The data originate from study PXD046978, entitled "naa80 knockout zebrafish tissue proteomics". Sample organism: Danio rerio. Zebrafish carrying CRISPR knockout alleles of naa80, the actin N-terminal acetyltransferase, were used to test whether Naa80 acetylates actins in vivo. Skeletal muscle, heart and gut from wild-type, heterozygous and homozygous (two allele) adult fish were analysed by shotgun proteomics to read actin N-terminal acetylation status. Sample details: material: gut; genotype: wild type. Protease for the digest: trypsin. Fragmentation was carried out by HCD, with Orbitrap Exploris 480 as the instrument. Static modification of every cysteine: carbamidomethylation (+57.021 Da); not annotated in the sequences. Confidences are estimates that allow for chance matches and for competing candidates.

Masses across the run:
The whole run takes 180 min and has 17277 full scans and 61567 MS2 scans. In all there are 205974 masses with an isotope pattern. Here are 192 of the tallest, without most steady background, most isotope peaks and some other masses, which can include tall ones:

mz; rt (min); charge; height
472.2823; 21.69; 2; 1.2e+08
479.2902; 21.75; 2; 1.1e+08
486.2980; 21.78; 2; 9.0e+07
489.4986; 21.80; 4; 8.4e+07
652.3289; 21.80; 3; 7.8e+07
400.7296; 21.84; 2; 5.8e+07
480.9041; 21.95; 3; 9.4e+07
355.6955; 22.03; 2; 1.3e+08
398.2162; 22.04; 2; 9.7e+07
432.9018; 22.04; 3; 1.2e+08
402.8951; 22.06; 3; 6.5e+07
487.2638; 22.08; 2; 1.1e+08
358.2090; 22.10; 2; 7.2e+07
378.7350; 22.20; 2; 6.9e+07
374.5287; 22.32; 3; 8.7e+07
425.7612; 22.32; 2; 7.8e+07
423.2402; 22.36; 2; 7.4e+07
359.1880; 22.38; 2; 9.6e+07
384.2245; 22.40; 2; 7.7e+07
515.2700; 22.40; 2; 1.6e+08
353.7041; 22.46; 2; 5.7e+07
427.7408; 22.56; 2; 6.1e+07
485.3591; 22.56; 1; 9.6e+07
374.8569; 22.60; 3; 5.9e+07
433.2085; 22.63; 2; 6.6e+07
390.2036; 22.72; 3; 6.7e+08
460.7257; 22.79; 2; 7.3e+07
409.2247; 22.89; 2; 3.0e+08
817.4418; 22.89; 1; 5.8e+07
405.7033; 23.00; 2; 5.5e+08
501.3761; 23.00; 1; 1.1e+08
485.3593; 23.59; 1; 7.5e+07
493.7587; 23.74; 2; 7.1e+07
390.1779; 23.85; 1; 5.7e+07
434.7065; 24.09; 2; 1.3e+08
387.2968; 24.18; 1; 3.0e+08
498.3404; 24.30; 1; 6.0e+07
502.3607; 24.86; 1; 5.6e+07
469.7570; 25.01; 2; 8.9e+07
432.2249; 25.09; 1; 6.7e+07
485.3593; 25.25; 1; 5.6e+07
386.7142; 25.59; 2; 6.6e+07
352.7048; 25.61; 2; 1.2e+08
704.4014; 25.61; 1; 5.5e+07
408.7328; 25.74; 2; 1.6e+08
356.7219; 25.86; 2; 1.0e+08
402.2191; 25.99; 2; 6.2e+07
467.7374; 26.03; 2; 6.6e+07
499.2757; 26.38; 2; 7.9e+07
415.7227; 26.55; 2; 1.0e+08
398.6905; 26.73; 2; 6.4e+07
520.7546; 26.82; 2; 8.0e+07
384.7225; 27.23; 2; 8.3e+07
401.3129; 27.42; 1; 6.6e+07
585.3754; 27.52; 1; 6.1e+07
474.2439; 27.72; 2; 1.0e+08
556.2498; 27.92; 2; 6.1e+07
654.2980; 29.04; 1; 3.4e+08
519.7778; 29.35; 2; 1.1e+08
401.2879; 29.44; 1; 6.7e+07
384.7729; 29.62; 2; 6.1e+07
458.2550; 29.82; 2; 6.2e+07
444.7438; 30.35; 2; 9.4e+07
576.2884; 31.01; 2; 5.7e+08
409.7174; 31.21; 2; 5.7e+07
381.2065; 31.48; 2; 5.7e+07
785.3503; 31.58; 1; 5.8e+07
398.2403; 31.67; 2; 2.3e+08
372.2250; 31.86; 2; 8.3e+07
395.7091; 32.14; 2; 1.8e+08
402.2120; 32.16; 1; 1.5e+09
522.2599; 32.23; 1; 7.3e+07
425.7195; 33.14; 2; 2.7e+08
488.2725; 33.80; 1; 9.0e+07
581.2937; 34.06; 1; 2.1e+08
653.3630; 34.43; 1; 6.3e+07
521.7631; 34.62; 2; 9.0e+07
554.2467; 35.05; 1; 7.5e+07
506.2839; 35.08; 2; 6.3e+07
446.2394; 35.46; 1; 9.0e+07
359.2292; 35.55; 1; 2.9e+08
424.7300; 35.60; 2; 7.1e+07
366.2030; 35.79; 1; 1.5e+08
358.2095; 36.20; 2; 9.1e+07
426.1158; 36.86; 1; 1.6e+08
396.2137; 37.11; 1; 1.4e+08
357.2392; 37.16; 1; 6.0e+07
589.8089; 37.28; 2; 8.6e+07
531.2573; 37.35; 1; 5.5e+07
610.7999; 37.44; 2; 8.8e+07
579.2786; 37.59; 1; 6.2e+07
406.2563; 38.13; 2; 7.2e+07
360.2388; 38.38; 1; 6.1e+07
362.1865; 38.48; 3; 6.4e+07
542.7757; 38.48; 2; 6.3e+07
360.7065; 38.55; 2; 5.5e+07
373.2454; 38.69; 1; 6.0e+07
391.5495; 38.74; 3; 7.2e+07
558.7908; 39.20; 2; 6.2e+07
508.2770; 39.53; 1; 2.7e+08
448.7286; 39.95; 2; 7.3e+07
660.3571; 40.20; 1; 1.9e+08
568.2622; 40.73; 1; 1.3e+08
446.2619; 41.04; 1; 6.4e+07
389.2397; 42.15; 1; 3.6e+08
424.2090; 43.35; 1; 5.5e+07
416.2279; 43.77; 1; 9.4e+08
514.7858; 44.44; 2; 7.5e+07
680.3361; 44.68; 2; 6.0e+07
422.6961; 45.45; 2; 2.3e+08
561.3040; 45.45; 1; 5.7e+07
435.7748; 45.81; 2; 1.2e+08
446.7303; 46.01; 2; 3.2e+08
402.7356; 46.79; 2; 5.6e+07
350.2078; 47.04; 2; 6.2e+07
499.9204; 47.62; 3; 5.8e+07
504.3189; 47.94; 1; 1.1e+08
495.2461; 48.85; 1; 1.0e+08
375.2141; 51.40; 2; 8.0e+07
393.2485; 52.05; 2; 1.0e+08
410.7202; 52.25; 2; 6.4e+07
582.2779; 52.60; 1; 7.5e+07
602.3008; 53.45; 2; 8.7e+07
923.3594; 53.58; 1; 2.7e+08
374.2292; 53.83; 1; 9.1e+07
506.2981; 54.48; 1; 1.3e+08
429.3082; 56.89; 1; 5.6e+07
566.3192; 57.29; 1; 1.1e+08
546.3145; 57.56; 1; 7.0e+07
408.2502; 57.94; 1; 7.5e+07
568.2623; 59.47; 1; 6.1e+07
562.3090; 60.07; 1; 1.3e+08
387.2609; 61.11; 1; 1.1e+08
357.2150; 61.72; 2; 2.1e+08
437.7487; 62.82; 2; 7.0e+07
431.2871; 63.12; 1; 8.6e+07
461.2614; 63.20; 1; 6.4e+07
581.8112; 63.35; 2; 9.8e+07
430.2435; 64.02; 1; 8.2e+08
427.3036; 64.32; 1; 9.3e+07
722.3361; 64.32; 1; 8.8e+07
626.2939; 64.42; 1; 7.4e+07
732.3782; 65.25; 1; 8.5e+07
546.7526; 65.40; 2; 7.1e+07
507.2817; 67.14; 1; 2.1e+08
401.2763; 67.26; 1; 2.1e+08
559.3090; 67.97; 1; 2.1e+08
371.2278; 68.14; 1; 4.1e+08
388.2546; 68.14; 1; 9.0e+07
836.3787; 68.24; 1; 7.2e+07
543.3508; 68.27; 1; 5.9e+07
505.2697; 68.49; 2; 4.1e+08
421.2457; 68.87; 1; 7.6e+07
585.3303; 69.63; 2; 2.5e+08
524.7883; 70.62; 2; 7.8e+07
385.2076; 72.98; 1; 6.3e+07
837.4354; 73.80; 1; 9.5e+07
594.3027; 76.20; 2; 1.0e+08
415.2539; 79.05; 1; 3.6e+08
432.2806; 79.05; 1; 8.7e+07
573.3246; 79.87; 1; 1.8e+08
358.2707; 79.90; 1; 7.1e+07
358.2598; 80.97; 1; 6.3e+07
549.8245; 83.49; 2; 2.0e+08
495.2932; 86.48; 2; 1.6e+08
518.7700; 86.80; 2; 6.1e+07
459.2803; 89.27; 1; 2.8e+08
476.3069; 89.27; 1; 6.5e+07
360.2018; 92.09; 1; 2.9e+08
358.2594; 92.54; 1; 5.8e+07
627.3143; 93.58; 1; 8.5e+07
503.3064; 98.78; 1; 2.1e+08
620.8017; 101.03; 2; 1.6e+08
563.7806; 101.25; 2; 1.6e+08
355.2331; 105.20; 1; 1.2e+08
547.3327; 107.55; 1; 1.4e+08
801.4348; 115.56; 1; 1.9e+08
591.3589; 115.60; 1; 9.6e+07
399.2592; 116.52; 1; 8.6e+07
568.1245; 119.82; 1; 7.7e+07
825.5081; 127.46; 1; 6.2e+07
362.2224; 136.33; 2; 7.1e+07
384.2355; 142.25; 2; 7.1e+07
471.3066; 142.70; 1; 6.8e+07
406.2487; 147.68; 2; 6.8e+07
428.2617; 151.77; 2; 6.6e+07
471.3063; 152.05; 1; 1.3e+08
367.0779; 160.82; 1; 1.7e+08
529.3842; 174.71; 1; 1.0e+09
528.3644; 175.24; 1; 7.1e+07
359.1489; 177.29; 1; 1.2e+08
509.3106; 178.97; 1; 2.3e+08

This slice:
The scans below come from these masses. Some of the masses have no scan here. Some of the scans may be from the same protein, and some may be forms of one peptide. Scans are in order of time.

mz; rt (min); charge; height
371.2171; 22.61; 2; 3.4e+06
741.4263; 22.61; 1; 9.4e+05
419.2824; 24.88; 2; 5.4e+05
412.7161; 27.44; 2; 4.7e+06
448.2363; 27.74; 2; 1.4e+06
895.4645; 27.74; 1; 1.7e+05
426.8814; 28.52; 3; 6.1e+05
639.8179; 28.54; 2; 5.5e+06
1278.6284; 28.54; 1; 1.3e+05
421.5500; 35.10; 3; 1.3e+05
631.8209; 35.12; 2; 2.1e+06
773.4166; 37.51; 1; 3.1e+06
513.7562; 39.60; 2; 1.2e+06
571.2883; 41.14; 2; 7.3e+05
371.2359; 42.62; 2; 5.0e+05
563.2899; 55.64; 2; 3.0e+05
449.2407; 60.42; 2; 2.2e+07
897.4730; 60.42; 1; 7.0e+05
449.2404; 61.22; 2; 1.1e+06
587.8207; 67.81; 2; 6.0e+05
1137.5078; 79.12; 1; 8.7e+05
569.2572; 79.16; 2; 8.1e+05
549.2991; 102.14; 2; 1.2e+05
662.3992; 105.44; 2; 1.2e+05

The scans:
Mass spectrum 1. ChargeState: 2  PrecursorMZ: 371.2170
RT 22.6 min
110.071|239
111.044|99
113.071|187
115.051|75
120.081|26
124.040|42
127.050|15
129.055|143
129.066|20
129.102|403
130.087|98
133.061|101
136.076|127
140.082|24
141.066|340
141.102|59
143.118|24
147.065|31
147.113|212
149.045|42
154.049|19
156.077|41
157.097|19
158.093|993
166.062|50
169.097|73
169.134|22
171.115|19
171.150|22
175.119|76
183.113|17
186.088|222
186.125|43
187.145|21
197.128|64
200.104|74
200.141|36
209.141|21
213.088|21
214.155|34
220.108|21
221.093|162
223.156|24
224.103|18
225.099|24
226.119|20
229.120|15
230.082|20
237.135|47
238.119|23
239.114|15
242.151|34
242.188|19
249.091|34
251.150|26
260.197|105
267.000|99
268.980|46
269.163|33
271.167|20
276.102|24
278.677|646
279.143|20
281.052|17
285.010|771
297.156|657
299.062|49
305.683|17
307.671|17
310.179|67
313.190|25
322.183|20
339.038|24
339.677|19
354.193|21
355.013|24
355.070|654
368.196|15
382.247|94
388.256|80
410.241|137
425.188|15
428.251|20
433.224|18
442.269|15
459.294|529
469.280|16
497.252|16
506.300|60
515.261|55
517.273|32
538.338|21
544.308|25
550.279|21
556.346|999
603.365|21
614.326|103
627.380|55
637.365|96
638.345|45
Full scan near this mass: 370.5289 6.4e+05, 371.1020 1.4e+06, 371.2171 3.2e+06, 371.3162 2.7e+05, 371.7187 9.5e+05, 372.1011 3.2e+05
Best match: NAPAQIK
Est. probability: 99%
Peak identities: 129.102 is y1-H2O+ | 130.087 is y1-NH3+ | 147.113 is y1+ | 158.093 is a2+ | 186.088 is b2+ | 242.188 is y2-H2O+ | 260.197 is y2+ | 278.677 is y5++ | 297.156 is PAQ internal | 305.683 is y6-NH3++ | 313.190 is AQI internal | 368.196 is APAQ internal | 388.256 is y3+ | 410.241 is PAQI internal | 442.269 is y4-NH3+ | 459.294 is y4+ | 556.346 is y5+ | 627.380 is y6+

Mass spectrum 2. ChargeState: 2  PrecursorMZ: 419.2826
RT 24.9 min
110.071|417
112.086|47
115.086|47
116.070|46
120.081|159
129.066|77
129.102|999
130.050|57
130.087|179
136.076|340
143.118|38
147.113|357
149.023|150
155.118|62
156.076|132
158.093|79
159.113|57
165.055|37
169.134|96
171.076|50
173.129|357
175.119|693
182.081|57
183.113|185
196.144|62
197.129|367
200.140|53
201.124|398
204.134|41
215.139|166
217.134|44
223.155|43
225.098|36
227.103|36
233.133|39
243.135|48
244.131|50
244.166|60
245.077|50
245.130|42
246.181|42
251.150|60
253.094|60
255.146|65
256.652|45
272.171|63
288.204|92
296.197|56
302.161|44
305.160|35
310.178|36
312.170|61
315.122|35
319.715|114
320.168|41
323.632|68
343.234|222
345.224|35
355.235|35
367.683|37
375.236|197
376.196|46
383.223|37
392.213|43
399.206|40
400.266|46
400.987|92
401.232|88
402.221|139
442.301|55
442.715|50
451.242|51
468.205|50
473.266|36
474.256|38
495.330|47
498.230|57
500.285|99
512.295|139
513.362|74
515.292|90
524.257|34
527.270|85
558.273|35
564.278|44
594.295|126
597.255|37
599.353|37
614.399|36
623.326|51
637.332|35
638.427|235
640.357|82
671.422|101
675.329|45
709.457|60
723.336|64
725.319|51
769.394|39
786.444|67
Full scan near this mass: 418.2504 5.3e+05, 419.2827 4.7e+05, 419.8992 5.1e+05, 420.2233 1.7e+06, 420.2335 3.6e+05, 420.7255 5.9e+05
Best match: KAPVVPVK
Est. probability: 98%
Peak identities: 129.102 is y1-H2O+ | 130.087 is y1-NH3+ | 147.113 is y1+ | 183.113 is b2-NH3+ | 200.140 is b2+ | 246.181 is y2+ | 319.715 is y6++ | 343.234 is y3+ | 355.235 is y7++ | 442.301 is y4+ | 495.330 is b5+ | 638.427 is y6+ | 709.457 is y7+

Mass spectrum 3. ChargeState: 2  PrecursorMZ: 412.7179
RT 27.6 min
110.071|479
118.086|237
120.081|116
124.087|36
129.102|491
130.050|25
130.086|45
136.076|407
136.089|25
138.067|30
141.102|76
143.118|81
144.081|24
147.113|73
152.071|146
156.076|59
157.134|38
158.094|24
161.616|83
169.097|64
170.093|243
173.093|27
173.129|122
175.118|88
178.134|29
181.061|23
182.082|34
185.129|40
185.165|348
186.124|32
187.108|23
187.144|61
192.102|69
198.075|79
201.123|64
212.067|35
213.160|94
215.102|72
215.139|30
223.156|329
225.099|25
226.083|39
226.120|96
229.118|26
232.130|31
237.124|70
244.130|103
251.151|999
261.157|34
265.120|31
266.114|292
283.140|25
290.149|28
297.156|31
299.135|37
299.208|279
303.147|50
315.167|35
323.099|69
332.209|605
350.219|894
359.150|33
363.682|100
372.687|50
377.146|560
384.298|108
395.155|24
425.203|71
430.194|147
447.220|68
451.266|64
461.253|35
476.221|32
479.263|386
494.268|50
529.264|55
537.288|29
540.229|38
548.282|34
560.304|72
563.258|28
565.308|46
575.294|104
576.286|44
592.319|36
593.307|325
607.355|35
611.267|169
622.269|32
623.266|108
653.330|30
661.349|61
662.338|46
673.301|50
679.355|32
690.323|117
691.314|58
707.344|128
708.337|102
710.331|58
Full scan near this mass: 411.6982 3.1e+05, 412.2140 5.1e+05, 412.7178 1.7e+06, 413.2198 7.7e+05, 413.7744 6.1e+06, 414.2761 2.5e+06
Best match: HLVENNV
Est. probability: 90%
Peak identities: 110.071 is Imm-H | 118.086 is y1+ | 185.165 is LV-CO internal | 201.123 is VE-CO internal | 213.160 is LV internal | 215.102 is y2-NH3+ | 223.156 is a2+ | 229.118 is VE internal | 232.130 is y2+ | 251.151 is b2+ | 297.156 is b5++ | 332.209 is b3-H2O+ | 350.219 is b3+ | 451.266 is a4+ | 461.253 is b4-H2O+ | 479.263 is b4+ | 565.308 is a5+ | 575.294 is b5-H2O+ | 593.307 is b5+ | 679.355 is a6+ | 690.323 is b6-NH3+ | 707.344 is b6+

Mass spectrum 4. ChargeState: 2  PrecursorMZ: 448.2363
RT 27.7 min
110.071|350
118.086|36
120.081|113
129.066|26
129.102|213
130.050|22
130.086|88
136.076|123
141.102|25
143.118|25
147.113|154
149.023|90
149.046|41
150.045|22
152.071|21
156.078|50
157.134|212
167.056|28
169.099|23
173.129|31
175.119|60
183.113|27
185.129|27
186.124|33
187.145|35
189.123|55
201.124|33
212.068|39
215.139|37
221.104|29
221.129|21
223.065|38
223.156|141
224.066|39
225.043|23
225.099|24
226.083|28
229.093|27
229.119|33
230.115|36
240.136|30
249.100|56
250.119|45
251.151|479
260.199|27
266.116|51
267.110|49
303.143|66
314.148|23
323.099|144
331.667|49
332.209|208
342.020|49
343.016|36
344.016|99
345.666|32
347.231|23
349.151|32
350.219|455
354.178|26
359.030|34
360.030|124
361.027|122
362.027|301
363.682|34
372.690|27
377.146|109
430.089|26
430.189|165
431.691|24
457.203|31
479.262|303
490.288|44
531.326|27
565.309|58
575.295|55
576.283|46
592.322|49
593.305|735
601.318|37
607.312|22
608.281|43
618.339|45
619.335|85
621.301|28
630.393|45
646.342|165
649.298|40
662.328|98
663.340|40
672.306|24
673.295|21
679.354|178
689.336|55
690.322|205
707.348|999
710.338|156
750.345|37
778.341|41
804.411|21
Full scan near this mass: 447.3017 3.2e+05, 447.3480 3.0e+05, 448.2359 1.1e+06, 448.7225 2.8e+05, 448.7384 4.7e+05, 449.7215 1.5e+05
Relative to scan 3, this peptide measures about 71.04 Da heavier. Recurring here: scan 3's b2+, b3+, b4+, b5+ and b6+. Shifted by that mass: that scan's y1+ to 189.123 (y2+ here).
Best match: HLVENNVA
Est. probability: 90%
Peak identities: 110.071 is Imm-H | 189.123 is y2+ | 201.124 is VE-CO internal | 223.156 is a2+ | 229.093 is NN internal | 229.119 is VE internal | 240.136 is b4++ | 251.151 is b2+ | 332.209 is b3-H2O+ | 345.666 is b6-NH3++ | 350.219 is b3+ | 354.178 is b6++ | 457.203 is VENN internal | 479.262 is b4+ | 565.309 is a5+ | 575.295 is b5-H2O+ | 576.283 is b5-NH3+ | 593.305 is b5+ | 679.354 is a6+ | 689.336 is b6-H2O+ | 690.322 is b6-NH3+ | 707.348 is b6+

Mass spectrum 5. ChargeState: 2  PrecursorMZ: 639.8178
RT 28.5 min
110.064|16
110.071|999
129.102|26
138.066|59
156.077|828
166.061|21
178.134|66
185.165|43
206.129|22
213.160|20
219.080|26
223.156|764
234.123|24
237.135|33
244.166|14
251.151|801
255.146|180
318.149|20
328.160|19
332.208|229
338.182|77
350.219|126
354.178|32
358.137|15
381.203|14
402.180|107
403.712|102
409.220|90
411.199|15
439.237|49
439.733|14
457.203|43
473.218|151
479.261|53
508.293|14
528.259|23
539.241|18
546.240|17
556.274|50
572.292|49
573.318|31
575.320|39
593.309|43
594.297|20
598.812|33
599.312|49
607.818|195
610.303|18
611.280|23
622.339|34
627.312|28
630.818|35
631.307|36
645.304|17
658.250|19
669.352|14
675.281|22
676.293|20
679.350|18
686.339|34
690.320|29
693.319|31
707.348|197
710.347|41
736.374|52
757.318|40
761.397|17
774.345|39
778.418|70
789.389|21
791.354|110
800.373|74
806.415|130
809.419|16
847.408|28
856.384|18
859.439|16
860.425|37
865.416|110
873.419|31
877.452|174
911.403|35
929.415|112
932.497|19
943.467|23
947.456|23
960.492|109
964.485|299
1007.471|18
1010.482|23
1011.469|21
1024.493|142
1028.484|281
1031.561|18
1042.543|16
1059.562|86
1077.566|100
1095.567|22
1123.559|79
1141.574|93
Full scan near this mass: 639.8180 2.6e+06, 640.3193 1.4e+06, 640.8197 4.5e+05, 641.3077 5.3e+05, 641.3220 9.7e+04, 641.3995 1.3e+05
Compared with scan 4, the neutral mass is about 383.16 Da heavier. The peaks in common include that scan's b2+, b3+, b4+, b5+, b6+ and b6++. Shifted by that mass: scan 4's y2+ to 572.292 (y5+ here).
Best match: HLVENNVAM[Oxidation]VH
Est. probability: 99%
Peak identities: 110.071 is Imm-H | 138.066 is y1-H2O+ | 156.077 is y1+ | 185.165 is LV-CO internal | 213.160 is LV internal | 219.080 is AM[Oxidation] internal | 223.156 is a2+ | 237.135 is y2-H2O+ | 251.151 is b2+ | 255.146 is y2+ | 318.149 is VAM[Oxidation] internal | 328.160 is NNV internal | 332.208 is b3-H2O+ | 338.182 is y3-CH4SO+ | 350.219 is b3+ | 354.178 is b6++ | 358.137 is ENN internal | 402.180 is y3+ | 403.712 is b7++ | 409.220 is y4-CH4SO+ | 457.203 is VENN internal | 473.218 is y4+ | 479.261 is b4+ | 572.292 is y5+ | 593.309 is b5+ | 607.818 is p-CH4SO++ | 630.818 is p-H2O++ | 631.307 is p-NH3++ | 679.350 is a6+ | 690.320 is b6-NH3+ | 707.348 is b6+ | 736.374 is y7-CH4SO+ | 778.418 is a7+ | 789.389 is b7-NH3+ | 800.373 is y7+ | 806.415 is b7+ | 859.439 is b8-H2O+ | 860.425 is b8-NH3+ | 865.416 is y8-CH4SO+ | 877.452 is b8+ | 911.403 is y8-H2O+ | 929.415 is y8+ | 960.492 is b9-CH4SO+ | 964.485 is y9-CH4SO+ | 1007.471 is b9-NH3+ | 1010.482 is y9-H2O+ | 1024.493 is b9+ | 1028.484 is y9+ | 1059.562 is b10-CH4SO+ | 1077.566 is y10-CH4SO+ | 1095.567 is a10+ | 1123.559 is b10+ | 1141.574 is y10+

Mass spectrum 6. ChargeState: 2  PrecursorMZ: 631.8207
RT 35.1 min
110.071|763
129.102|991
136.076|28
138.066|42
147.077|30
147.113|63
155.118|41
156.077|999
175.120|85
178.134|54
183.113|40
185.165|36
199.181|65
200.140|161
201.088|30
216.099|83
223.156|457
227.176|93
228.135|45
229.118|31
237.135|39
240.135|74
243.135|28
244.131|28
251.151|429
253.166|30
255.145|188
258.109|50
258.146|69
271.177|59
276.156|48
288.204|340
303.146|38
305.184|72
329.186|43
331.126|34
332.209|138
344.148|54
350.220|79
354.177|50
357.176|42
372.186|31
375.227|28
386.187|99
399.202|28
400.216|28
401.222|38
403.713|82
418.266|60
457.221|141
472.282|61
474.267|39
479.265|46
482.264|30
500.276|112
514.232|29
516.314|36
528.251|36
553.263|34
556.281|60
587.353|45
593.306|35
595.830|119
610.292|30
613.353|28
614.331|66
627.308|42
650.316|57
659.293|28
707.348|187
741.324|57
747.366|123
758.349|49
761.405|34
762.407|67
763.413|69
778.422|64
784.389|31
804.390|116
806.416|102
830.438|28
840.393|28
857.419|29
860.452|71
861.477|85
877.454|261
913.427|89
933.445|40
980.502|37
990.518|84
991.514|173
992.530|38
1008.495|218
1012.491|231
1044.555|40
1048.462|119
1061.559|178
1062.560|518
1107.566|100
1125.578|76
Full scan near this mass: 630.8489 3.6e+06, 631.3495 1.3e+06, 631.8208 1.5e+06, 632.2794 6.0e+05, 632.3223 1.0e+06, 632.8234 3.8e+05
Compared with scan 5, the neutral mass is about 15.99 Da lighter. The peaks in common include scan 5's b5+, b6+, b6++, b7+, b7++, b8+, y1+ and y2+. Moved by the same mass: scan 5's b9+ to 1008.495, b10+ to 1107.566, y3+ to 386.187, y4+ to 457.221, y8+ to 913.427.
Best match: HLVENNVAMVH
Est. probability: 99%
Peak identities: 110.071 is Imm-H | 138.066 is y1-H2O+ | 156.077 is y1+ | 223.156 is a2+ | 229.118 is VE internal | 237.135 is y2-H2O+ | 251.151 is b2+ | 255.145 is y2+ | 332.209 is b3-H2O+ | 350.220 is b3+ | 354.177 is b6++ | 386.187 is y3+ | 399.202 is NNVA internal | 401.222 is VAMV internal | 403.713 is b7++ | 457.221 is y4+ | 479.265 is b4+ | 593.306 is b5+ | 707.348 is b6+ | 778.422 is a7+ | 806.416 is b7+ | 877.454 is b8+ | 913.427 is y8+ | 980.502 is a9+ | 1008.495 is b9+ | 1012.491 is y9+ | 1107.566 is b10+ | 1125.578 is y10+

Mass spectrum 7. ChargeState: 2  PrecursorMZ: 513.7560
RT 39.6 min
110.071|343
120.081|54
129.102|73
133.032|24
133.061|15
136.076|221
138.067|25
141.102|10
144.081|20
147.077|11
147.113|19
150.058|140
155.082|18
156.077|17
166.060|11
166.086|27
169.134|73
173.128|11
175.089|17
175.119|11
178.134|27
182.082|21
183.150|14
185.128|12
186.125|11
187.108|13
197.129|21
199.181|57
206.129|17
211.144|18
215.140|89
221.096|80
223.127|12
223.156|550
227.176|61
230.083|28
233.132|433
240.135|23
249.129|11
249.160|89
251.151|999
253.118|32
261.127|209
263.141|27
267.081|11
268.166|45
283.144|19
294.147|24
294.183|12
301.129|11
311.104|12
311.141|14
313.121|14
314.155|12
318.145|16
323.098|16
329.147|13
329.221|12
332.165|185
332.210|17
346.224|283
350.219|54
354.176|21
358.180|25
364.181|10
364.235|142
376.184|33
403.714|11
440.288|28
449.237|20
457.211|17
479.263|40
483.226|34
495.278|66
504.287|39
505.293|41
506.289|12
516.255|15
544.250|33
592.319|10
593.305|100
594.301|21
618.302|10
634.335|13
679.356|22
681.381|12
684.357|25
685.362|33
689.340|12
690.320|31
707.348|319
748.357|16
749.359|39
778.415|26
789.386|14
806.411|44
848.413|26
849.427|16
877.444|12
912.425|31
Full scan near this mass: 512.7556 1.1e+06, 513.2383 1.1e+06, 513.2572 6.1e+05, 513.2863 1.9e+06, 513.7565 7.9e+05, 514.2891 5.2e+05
Compared with scan 4, this peptide measures about 131.04 Da heavier. Recurring here: scan 4's b2+, b3+, b4+, b4++, b5+, b6+ and b6++.
Best match: HLVENNVAM
Est. probability: 99%
Peak identities: 110.071 is Imm-H | 150.058 is y1+ | 221.096 is y2+ | 223.156 is a2+ | 240.135 is b4++ | 251.151 is b2+ | 332.210 is b3-H2O+ | 350.219 is b3+ | 354.176 is b6++ | 403.714 is b7++ | 479.263 is b4+ | 593.305 is b5+ | 679.356 is a6+ | 689.340 is b6-H2O+ | 690.320 is b6-NH3+ | 707.348 is b6+ | 789.386 is b7-NH3+ | 806.411 is b7+

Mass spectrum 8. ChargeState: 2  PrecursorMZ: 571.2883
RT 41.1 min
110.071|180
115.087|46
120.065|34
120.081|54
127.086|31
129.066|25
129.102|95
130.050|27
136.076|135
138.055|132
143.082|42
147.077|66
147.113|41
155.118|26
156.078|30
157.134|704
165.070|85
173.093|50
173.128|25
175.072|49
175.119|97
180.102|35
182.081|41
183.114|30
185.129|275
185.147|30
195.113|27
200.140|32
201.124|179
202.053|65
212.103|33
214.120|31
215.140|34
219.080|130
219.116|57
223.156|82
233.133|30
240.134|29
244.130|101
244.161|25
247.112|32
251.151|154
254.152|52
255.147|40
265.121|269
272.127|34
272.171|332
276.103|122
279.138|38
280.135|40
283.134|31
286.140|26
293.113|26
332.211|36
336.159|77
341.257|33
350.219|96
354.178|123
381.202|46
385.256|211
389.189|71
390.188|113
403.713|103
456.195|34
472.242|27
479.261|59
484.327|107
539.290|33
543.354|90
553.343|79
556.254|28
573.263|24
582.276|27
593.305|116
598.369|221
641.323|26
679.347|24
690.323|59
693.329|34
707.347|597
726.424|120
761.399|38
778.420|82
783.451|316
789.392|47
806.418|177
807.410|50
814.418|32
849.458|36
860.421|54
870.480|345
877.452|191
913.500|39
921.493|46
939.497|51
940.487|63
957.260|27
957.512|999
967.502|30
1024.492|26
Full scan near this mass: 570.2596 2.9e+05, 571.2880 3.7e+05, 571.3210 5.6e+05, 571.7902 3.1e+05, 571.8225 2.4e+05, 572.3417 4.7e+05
Relative to scan 5, this peptide measures about 137.06 Da lighter. Recurring here: that scan's b4+, b5+, b6+, b6++, b7+, b7++, b8+ and b9+. Shifted by that mass: scan 5's y3+ to 265.121 (y2+ here), y4+ to 336.159 (y3+ here).
Best match: HLVENNVAM[Oxidation]V
Est. probability: 99%
Peak identities: 110.071 is Imm-H | 201.124 is y2-CH4SO+ | 223.156 is a2+ | 247.112 is y2-H2O+ | 251.151 is b2+ | 265.121 is y2+ | 332.211 is b3-H2O+ | 336.159 is y3+ | 350.219 is b3+ | 354.178 is b6++ | 403.713 is b7++ | 479.261 is b4+ | 539.290 is p-CH4SO++ | 593.305 is b5+ | 690.323 is b6-NH3+ | 707.347 is b6+ | 778.420 is a7+ | 789.392 is b7-NH3+ | 806.418 is b7+ | 849.458 is a8+ | 860.421 is b8-NH3+ | 877.452 is b8+ | 1024.492 is b9+

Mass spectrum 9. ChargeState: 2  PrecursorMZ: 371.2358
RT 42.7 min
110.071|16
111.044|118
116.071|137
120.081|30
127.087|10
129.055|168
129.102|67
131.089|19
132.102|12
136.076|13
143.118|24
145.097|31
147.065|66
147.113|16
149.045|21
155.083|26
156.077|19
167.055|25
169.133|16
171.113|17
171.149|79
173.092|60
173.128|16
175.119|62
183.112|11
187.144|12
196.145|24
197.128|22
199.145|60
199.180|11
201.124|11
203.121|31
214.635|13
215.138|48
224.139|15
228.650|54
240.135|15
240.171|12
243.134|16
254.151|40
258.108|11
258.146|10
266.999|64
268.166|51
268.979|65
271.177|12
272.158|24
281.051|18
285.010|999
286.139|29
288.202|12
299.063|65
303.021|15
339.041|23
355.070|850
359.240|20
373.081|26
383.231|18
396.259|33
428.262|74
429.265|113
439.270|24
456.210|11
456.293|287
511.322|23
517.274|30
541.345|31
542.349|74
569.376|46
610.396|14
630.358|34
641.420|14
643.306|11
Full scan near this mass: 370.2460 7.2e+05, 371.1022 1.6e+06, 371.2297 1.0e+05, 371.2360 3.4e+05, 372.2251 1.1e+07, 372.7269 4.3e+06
Best match: ATIPALR
Est. probability: 98%
Peak identities: 145.097 is a2+ | 155.083 is b2-H2O+ | 173.092 is b2+ | 175.119 is y1+ | 228.650 is y4++ | 268.166 is b3-H2O+ | 271.177 is y2-NH3+ | 288.202 is y2+ | 359.240 is y3+ | 383.231 is b4+ | 439.270 is y4-NH3+ | 456.293 is y4+ | 569.376 is y5+

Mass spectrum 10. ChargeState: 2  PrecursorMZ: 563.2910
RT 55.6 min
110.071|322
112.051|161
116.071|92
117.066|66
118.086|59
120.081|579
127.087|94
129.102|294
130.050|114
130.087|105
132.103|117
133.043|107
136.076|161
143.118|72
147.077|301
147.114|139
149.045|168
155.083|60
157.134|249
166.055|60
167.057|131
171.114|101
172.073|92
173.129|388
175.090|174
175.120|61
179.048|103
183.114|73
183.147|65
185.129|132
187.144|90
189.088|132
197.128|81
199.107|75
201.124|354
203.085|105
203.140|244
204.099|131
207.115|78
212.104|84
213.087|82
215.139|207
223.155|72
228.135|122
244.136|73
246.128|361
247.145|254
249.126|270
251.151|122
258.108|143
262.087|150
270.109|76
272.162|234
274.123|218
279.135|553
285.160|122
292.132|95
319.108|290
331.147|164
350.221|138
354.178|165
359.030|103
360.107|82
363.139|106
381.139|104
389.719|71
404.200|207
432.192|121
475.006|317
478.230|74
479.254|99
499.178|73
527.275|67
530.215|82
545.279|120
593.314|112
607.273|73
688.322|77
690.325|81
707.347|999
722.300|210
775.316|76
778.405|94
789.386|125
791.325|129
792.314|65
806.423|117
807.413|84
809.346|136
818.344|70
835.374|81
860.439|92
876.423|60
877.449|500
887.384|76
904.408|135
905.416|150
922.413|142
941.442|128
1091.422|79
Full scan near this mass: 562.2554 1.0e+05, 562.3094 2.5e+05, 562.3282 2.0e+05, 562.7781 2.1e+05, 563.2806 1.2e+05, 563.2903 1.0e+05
Relative to scan 8, this peptide measures about 15.99 Da lighter. Shared peaks include scan 8's b2+, b3+, b4+, b5+, b6+, b6++, b7+ and b8+. Shifted by that mass: that scan's y2+ to 249.126.
Best match: HLVENNVAMV
Est. probability: 99%
Peak identities: 110.071 is Imm-H | 118.086 is y1+ | 223.155 is a2+ | 249.126 is y2+ | 251.151 is b2+ | 350.221 is b3+ | 354.178 is b6++ | 479.254 is b4+ | 593.314 is b5+ | 690.325 is b6-NH3+ | 707.347 is b6+ | 789.386 is b7-NH3+ | 806.423 is b7+ | 860.439 is b8-NH3+ | 877.449 is b8+

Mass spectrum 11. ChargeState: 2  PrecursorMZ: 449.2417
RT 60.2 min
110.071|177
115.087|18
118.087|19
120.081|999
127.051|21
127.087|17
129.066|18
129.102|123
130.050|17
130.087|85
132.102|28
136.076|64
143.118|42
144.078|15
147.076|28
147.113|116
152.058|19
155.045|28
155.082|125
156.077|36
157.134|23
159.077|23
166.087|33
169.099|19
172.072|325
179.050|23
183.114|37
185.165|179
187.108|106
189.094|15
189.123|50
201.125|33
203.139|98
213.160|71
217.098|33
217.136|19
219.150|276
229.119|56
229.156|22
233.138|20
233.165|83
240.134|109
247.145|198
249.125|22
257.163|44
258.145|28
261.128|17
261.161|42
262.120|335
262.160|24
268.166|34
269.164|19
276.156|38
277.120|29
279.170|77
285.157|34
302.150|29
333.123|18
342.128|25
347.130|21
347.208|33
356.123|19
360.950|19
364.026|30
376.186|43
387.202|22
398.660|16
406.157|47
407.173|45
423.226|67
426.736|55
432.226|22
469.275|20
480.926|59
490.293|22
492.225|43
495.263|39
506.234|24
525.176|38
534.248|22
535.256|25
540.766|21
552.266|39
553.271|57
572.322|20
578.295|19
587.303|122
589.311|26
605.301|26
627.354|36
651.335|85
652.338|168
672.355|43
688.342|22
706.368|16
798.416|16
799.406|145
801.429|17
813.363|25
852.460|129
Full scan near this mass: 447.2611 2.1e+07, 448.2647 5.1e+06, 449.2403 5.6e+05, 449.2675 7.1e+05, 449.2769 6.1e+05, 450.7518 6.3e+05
Best match: VFVEFEK
Est. probability: 95%
Peak identities: 120.081 is Imm-F | 129.102 is y1-H2O+ | 130.087 is y1-NH3+ | 147.113 is y1+ | 219.150 is a2+ | 247.145 is b2+ | 258.145 is y2-H2O+ | 276.156 is y2+ | 376.186 is FVE internal | 423.226 is y3+ | 552.266 is y4+ | 651.335 is y5+

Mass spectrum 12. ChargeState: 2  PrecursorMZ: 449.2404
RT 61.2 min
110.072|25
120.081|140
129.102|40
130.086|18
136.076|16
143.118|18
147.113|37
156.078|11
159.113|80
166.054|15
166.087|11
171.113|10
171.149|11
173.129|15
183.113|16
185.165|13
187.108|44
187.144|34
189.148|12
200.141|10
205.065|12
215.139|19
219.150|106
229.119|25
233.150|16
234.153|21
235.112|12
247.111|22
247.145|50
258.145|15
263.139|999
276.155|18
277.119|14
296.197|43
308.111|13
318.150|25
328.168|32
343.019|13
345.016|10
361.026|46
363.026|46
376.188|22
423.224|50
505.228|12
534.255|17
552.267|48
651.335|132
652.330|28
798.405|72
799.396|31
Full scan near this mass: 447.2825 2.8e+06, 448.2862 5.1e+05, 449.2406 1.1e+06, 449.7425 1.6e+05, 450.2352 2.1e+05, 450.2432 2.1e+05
The same precursor as scan 11. Shared peaks include that scan's b2+, y1+, y2+, y3+, y4+ and y5+.
Best match: VFVEFEK
Est. probability: 99%
Peak identities: 120.081 is Imm-F | 129.102 is y1-H2O+ | 130.086 is y1-NH3+ | 147.113 is y1+ | 219.150 is a2+ | 247.145 is b2+ | 258.145 is y2-H2O+ | 276.155 is y2+ | 376.188 is FVE internal | 423.224 is y3+ | 505.228 is VEFE internal | 534.255 is y4-H2O+ | 552.267 is y4+ | 651.335 is y5+ | 798.405 is y6+

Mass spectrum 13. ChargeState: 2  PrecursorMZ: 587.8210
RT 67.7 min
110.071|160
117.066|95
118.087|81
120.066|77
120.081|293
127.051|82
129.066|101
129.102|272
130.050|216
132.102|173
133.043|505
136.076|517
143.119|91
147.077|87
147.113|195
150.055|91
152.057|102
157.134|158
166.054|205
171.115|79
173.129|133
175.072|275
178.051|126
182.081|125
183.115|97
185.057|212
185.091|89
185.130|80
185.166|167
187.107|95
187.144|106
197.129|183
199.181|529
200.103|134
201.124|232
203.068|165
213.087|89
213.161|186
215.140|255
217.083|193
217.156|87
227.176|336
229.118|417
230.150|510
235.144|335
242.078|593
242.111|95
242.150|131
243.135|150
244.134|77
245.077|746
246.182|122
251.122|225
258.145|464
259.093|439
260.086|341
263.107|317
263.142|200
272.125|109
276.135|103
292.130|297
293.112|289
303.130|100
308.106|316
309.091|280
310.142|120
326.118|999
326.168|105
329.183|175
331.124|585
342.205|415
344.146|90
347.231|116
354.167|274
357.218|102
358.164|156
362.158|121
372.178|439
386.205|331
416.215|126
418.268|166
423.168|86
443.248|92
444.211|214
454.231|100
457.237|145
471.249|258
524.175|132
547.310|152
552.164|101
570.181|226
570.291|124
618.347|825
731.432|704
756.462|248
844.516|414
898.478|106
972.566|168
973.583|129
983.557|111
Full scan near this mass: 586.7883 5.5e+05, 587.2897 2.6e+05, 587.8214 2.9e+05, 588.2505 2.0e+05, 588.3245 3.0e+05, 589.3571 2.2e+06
Best match: DSGALIAEATVK
Est. probability: 99%
Peak identities: 129.102 is y1-H2O+ | 147.113 is y1+ | 175.072 is a2+ | 185.057 is b2-H2O+ | 203.068 is b2+ | 242.078 is b3-H2O+ | 242.150 is GAL internal | 246.182 is y2+ | 260.086 is b3+ | 272.125 is AEA internal | 303.130 is a4+ | 329.183 is SGAL internal | 331.124 is b4+ | 347.231 is y3+ | 357.218 is y7-H2O++ | 416.215 is a5+ | 418.268 is y4+ | 444.211 is b5+ | 547.310 is y5+ | 618.347 is y6+ | 731.432 is y7+ | 844.516 is y8+ | 972.566 is y10+

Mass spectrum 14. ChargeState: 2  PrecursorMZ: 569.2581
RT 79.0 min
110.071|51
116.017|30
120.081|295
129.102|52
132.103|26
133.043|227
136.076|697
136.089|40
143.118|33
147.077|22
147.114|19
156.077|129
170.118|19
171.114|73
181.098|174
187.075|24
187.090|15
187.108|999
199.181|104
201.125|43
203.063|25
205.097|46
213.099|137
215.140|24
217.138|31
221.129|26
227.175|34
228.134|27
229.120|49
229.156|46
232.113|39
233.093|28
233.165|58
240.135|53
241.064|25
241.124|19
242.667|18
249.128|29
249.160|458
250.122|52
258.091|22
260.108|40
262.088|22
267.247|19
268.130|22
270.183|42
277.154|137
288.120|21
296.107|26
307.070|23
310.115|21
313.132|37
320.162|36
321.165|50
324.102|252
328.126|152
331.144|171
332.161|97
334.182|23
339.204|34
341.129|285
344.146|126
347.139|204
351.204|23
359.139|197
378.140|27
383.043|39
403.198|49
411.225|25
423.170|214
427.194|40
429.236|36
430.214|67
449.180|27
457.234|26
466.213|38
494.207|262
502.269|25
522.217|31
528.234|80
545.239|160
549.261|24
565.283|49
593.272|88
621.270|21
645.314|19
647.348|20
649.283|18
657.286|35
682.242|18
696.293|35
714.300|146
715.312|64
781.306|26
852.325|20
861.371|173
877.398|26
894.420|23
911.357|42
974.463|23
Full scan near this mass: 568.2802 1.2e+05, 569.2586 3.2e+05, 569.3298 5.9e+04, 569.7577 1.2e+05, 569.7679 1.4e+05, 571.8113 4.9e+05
Best match: YCVAVPTCPA
Est. probability: 99%
Peak identities: 133.043 is Imm-C(cam) | 136.076 is Imm-Y | 187.108 is y2+ | 270.183 is VAV internal | 296.107 is a2+ | 324.102 is b2+ | 331.144 is CVA internal | 341.129 is PTC-H2O internal | 347.139 is y3+ | 359.139 is PTC internal | 423.170 is b3+ | 430.214 is CVAV internal | 466.213 is a4+ | 494.207 is b4+ | 545.239 is y5+ | 565.283 is a5+ | 593.272 is b5+

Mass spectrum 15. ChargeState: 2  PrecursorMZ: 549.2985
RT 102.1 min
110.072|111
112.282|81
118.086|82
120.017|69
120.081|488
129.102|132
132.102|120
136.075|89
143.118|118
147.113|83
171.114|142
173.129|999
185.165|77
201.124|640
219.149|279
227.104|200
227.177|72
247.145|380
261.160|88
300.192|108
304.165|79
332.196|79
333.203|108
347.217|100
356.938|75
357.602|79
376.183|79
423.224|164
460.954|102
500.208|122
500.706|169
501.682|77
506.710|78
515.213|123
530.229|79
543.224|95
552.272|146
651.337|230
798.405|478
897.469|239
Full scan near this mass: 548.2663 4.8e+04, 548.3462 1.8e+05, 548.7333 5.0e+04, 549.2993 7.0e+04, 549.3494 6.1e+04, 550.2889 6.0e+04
Relative to scan 11, this peptide measures about 200.11 Da heavier. The peaks in common include that scan's y1+, y3+, y4+ and y5+.
Best match: SLVFVEFEK
Est. probability: 99%
Peak identities: 120.081 is Imm-F | 129.102 is y1-H2O+ | 147.113 is y1+ | 173.129 is a2+ | 201.124 is b2+ | 219.149 is VF-CO internal | 247.145 is VF internal | 300.192 is b3+ | 423.224 is y3+ | 552.272 is y4+ | 651.337 is y5+ | 798.405 is y6+ | 897.469 is y7+

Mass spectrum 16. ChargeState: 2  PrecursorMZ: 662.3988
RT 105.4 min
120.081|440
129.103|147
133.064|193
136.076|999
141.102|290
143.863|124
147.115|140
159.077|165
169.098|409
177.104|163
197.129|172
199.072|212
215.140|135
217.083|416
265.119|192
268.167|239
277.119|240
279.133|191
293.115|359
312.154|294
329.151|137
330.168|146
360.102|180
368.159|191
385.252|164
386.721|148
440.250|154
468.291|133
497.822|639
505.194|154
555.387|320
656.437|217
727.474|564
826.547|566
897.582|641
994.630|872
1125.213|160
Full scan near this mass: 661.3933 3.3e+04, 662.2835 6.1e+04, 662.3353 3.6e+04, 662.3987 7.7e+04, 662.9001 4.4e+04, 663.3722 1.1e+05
Best match: DTLPAVATPVVLK
Est. probability: 99%
Peak identities: 129.103 is y1-H2O+ | 141.102 is PA-CO internal | 147.115 is y1+ | 169.098 is PA internal | 197.129 is PV internal | 199.072 is b2-H2O+ | 215.140 is TL internal | 217.083 is b2+ | 268.167 is PAV internal | 312.154 is b3-H2O+ | 330.168 is b3+ | 440.250 is PAVAT internal | 497.822 is y10++ | 555.387 is y5+ | 656.437 is y6+ | 727.474 is y7+ | 826.547 is y8+ | 897.582 is y9+ | 994.630 is y10+

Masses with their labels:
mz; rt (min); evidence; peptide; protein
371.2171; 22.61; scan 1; NAPAQIK; vtg2
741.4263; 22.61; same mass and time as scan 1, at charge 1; NAPAQIK; vtg2
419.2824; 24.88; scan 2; KAPVVPVK; vtg2
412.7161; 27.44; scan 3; HLVENNV; vtg2
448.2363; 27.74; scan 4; HLVENNVA; vtg2
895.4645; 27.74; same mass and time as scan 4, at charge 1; HLVENNVA; vtg2
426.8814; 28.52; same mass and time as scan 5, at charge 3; HLVENNVAM[Oxidation]VH; vtg2
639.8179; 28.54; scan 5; HLVENNVAM[Oxidation]VH; vtg2
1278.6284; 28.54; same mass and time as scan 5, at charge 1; HLVENNVAM[Oxidation]VH; vtg2
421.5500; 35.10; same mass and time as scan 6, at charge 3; HLVENNVAMVH; vtg2
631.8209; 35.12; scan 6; HLVENNVAMVH; vtg2
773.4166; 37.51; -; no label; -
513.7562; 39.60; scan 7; HLVENNVAM; vtg2
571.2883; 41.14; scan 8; HLVENNVAM[Oxidation]V; vtg2
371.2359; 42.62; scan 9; ATIPALR; vtg2
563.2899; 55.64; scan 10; HLVENNVAMV; vtg2
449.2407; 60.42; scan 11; VFVEFEK; vtg2
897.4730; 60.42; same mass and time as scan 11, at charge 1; VFVEFEK; vtg2
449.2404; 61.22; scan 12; VFVEFEK; vtg2
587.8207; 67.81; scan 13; DSGALIAEATVK; vtg2
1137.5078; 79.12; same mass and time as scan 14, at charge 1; YCVAVPTCPA; vtg2
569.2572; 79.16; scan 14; YCVAVPTCPA; vtg2
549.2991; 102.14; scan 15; SLVFVEFEK; vtg2
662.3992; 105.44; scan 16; DTLPAVATPVVLK; vtg2

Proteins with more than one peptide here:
- Scans 1, 2, 3, 4, 5, 6, 7, 8, 9, 10, 11, 12, 13, 14, 15 and 16: 13 peptides of Vitellogenin 2 (vtg2, Q1MTC4). These scans cover residues 228-239, 261-276, 305-311, 316-326, 367-379, 426-432 and 446-455 of its 1631 residues.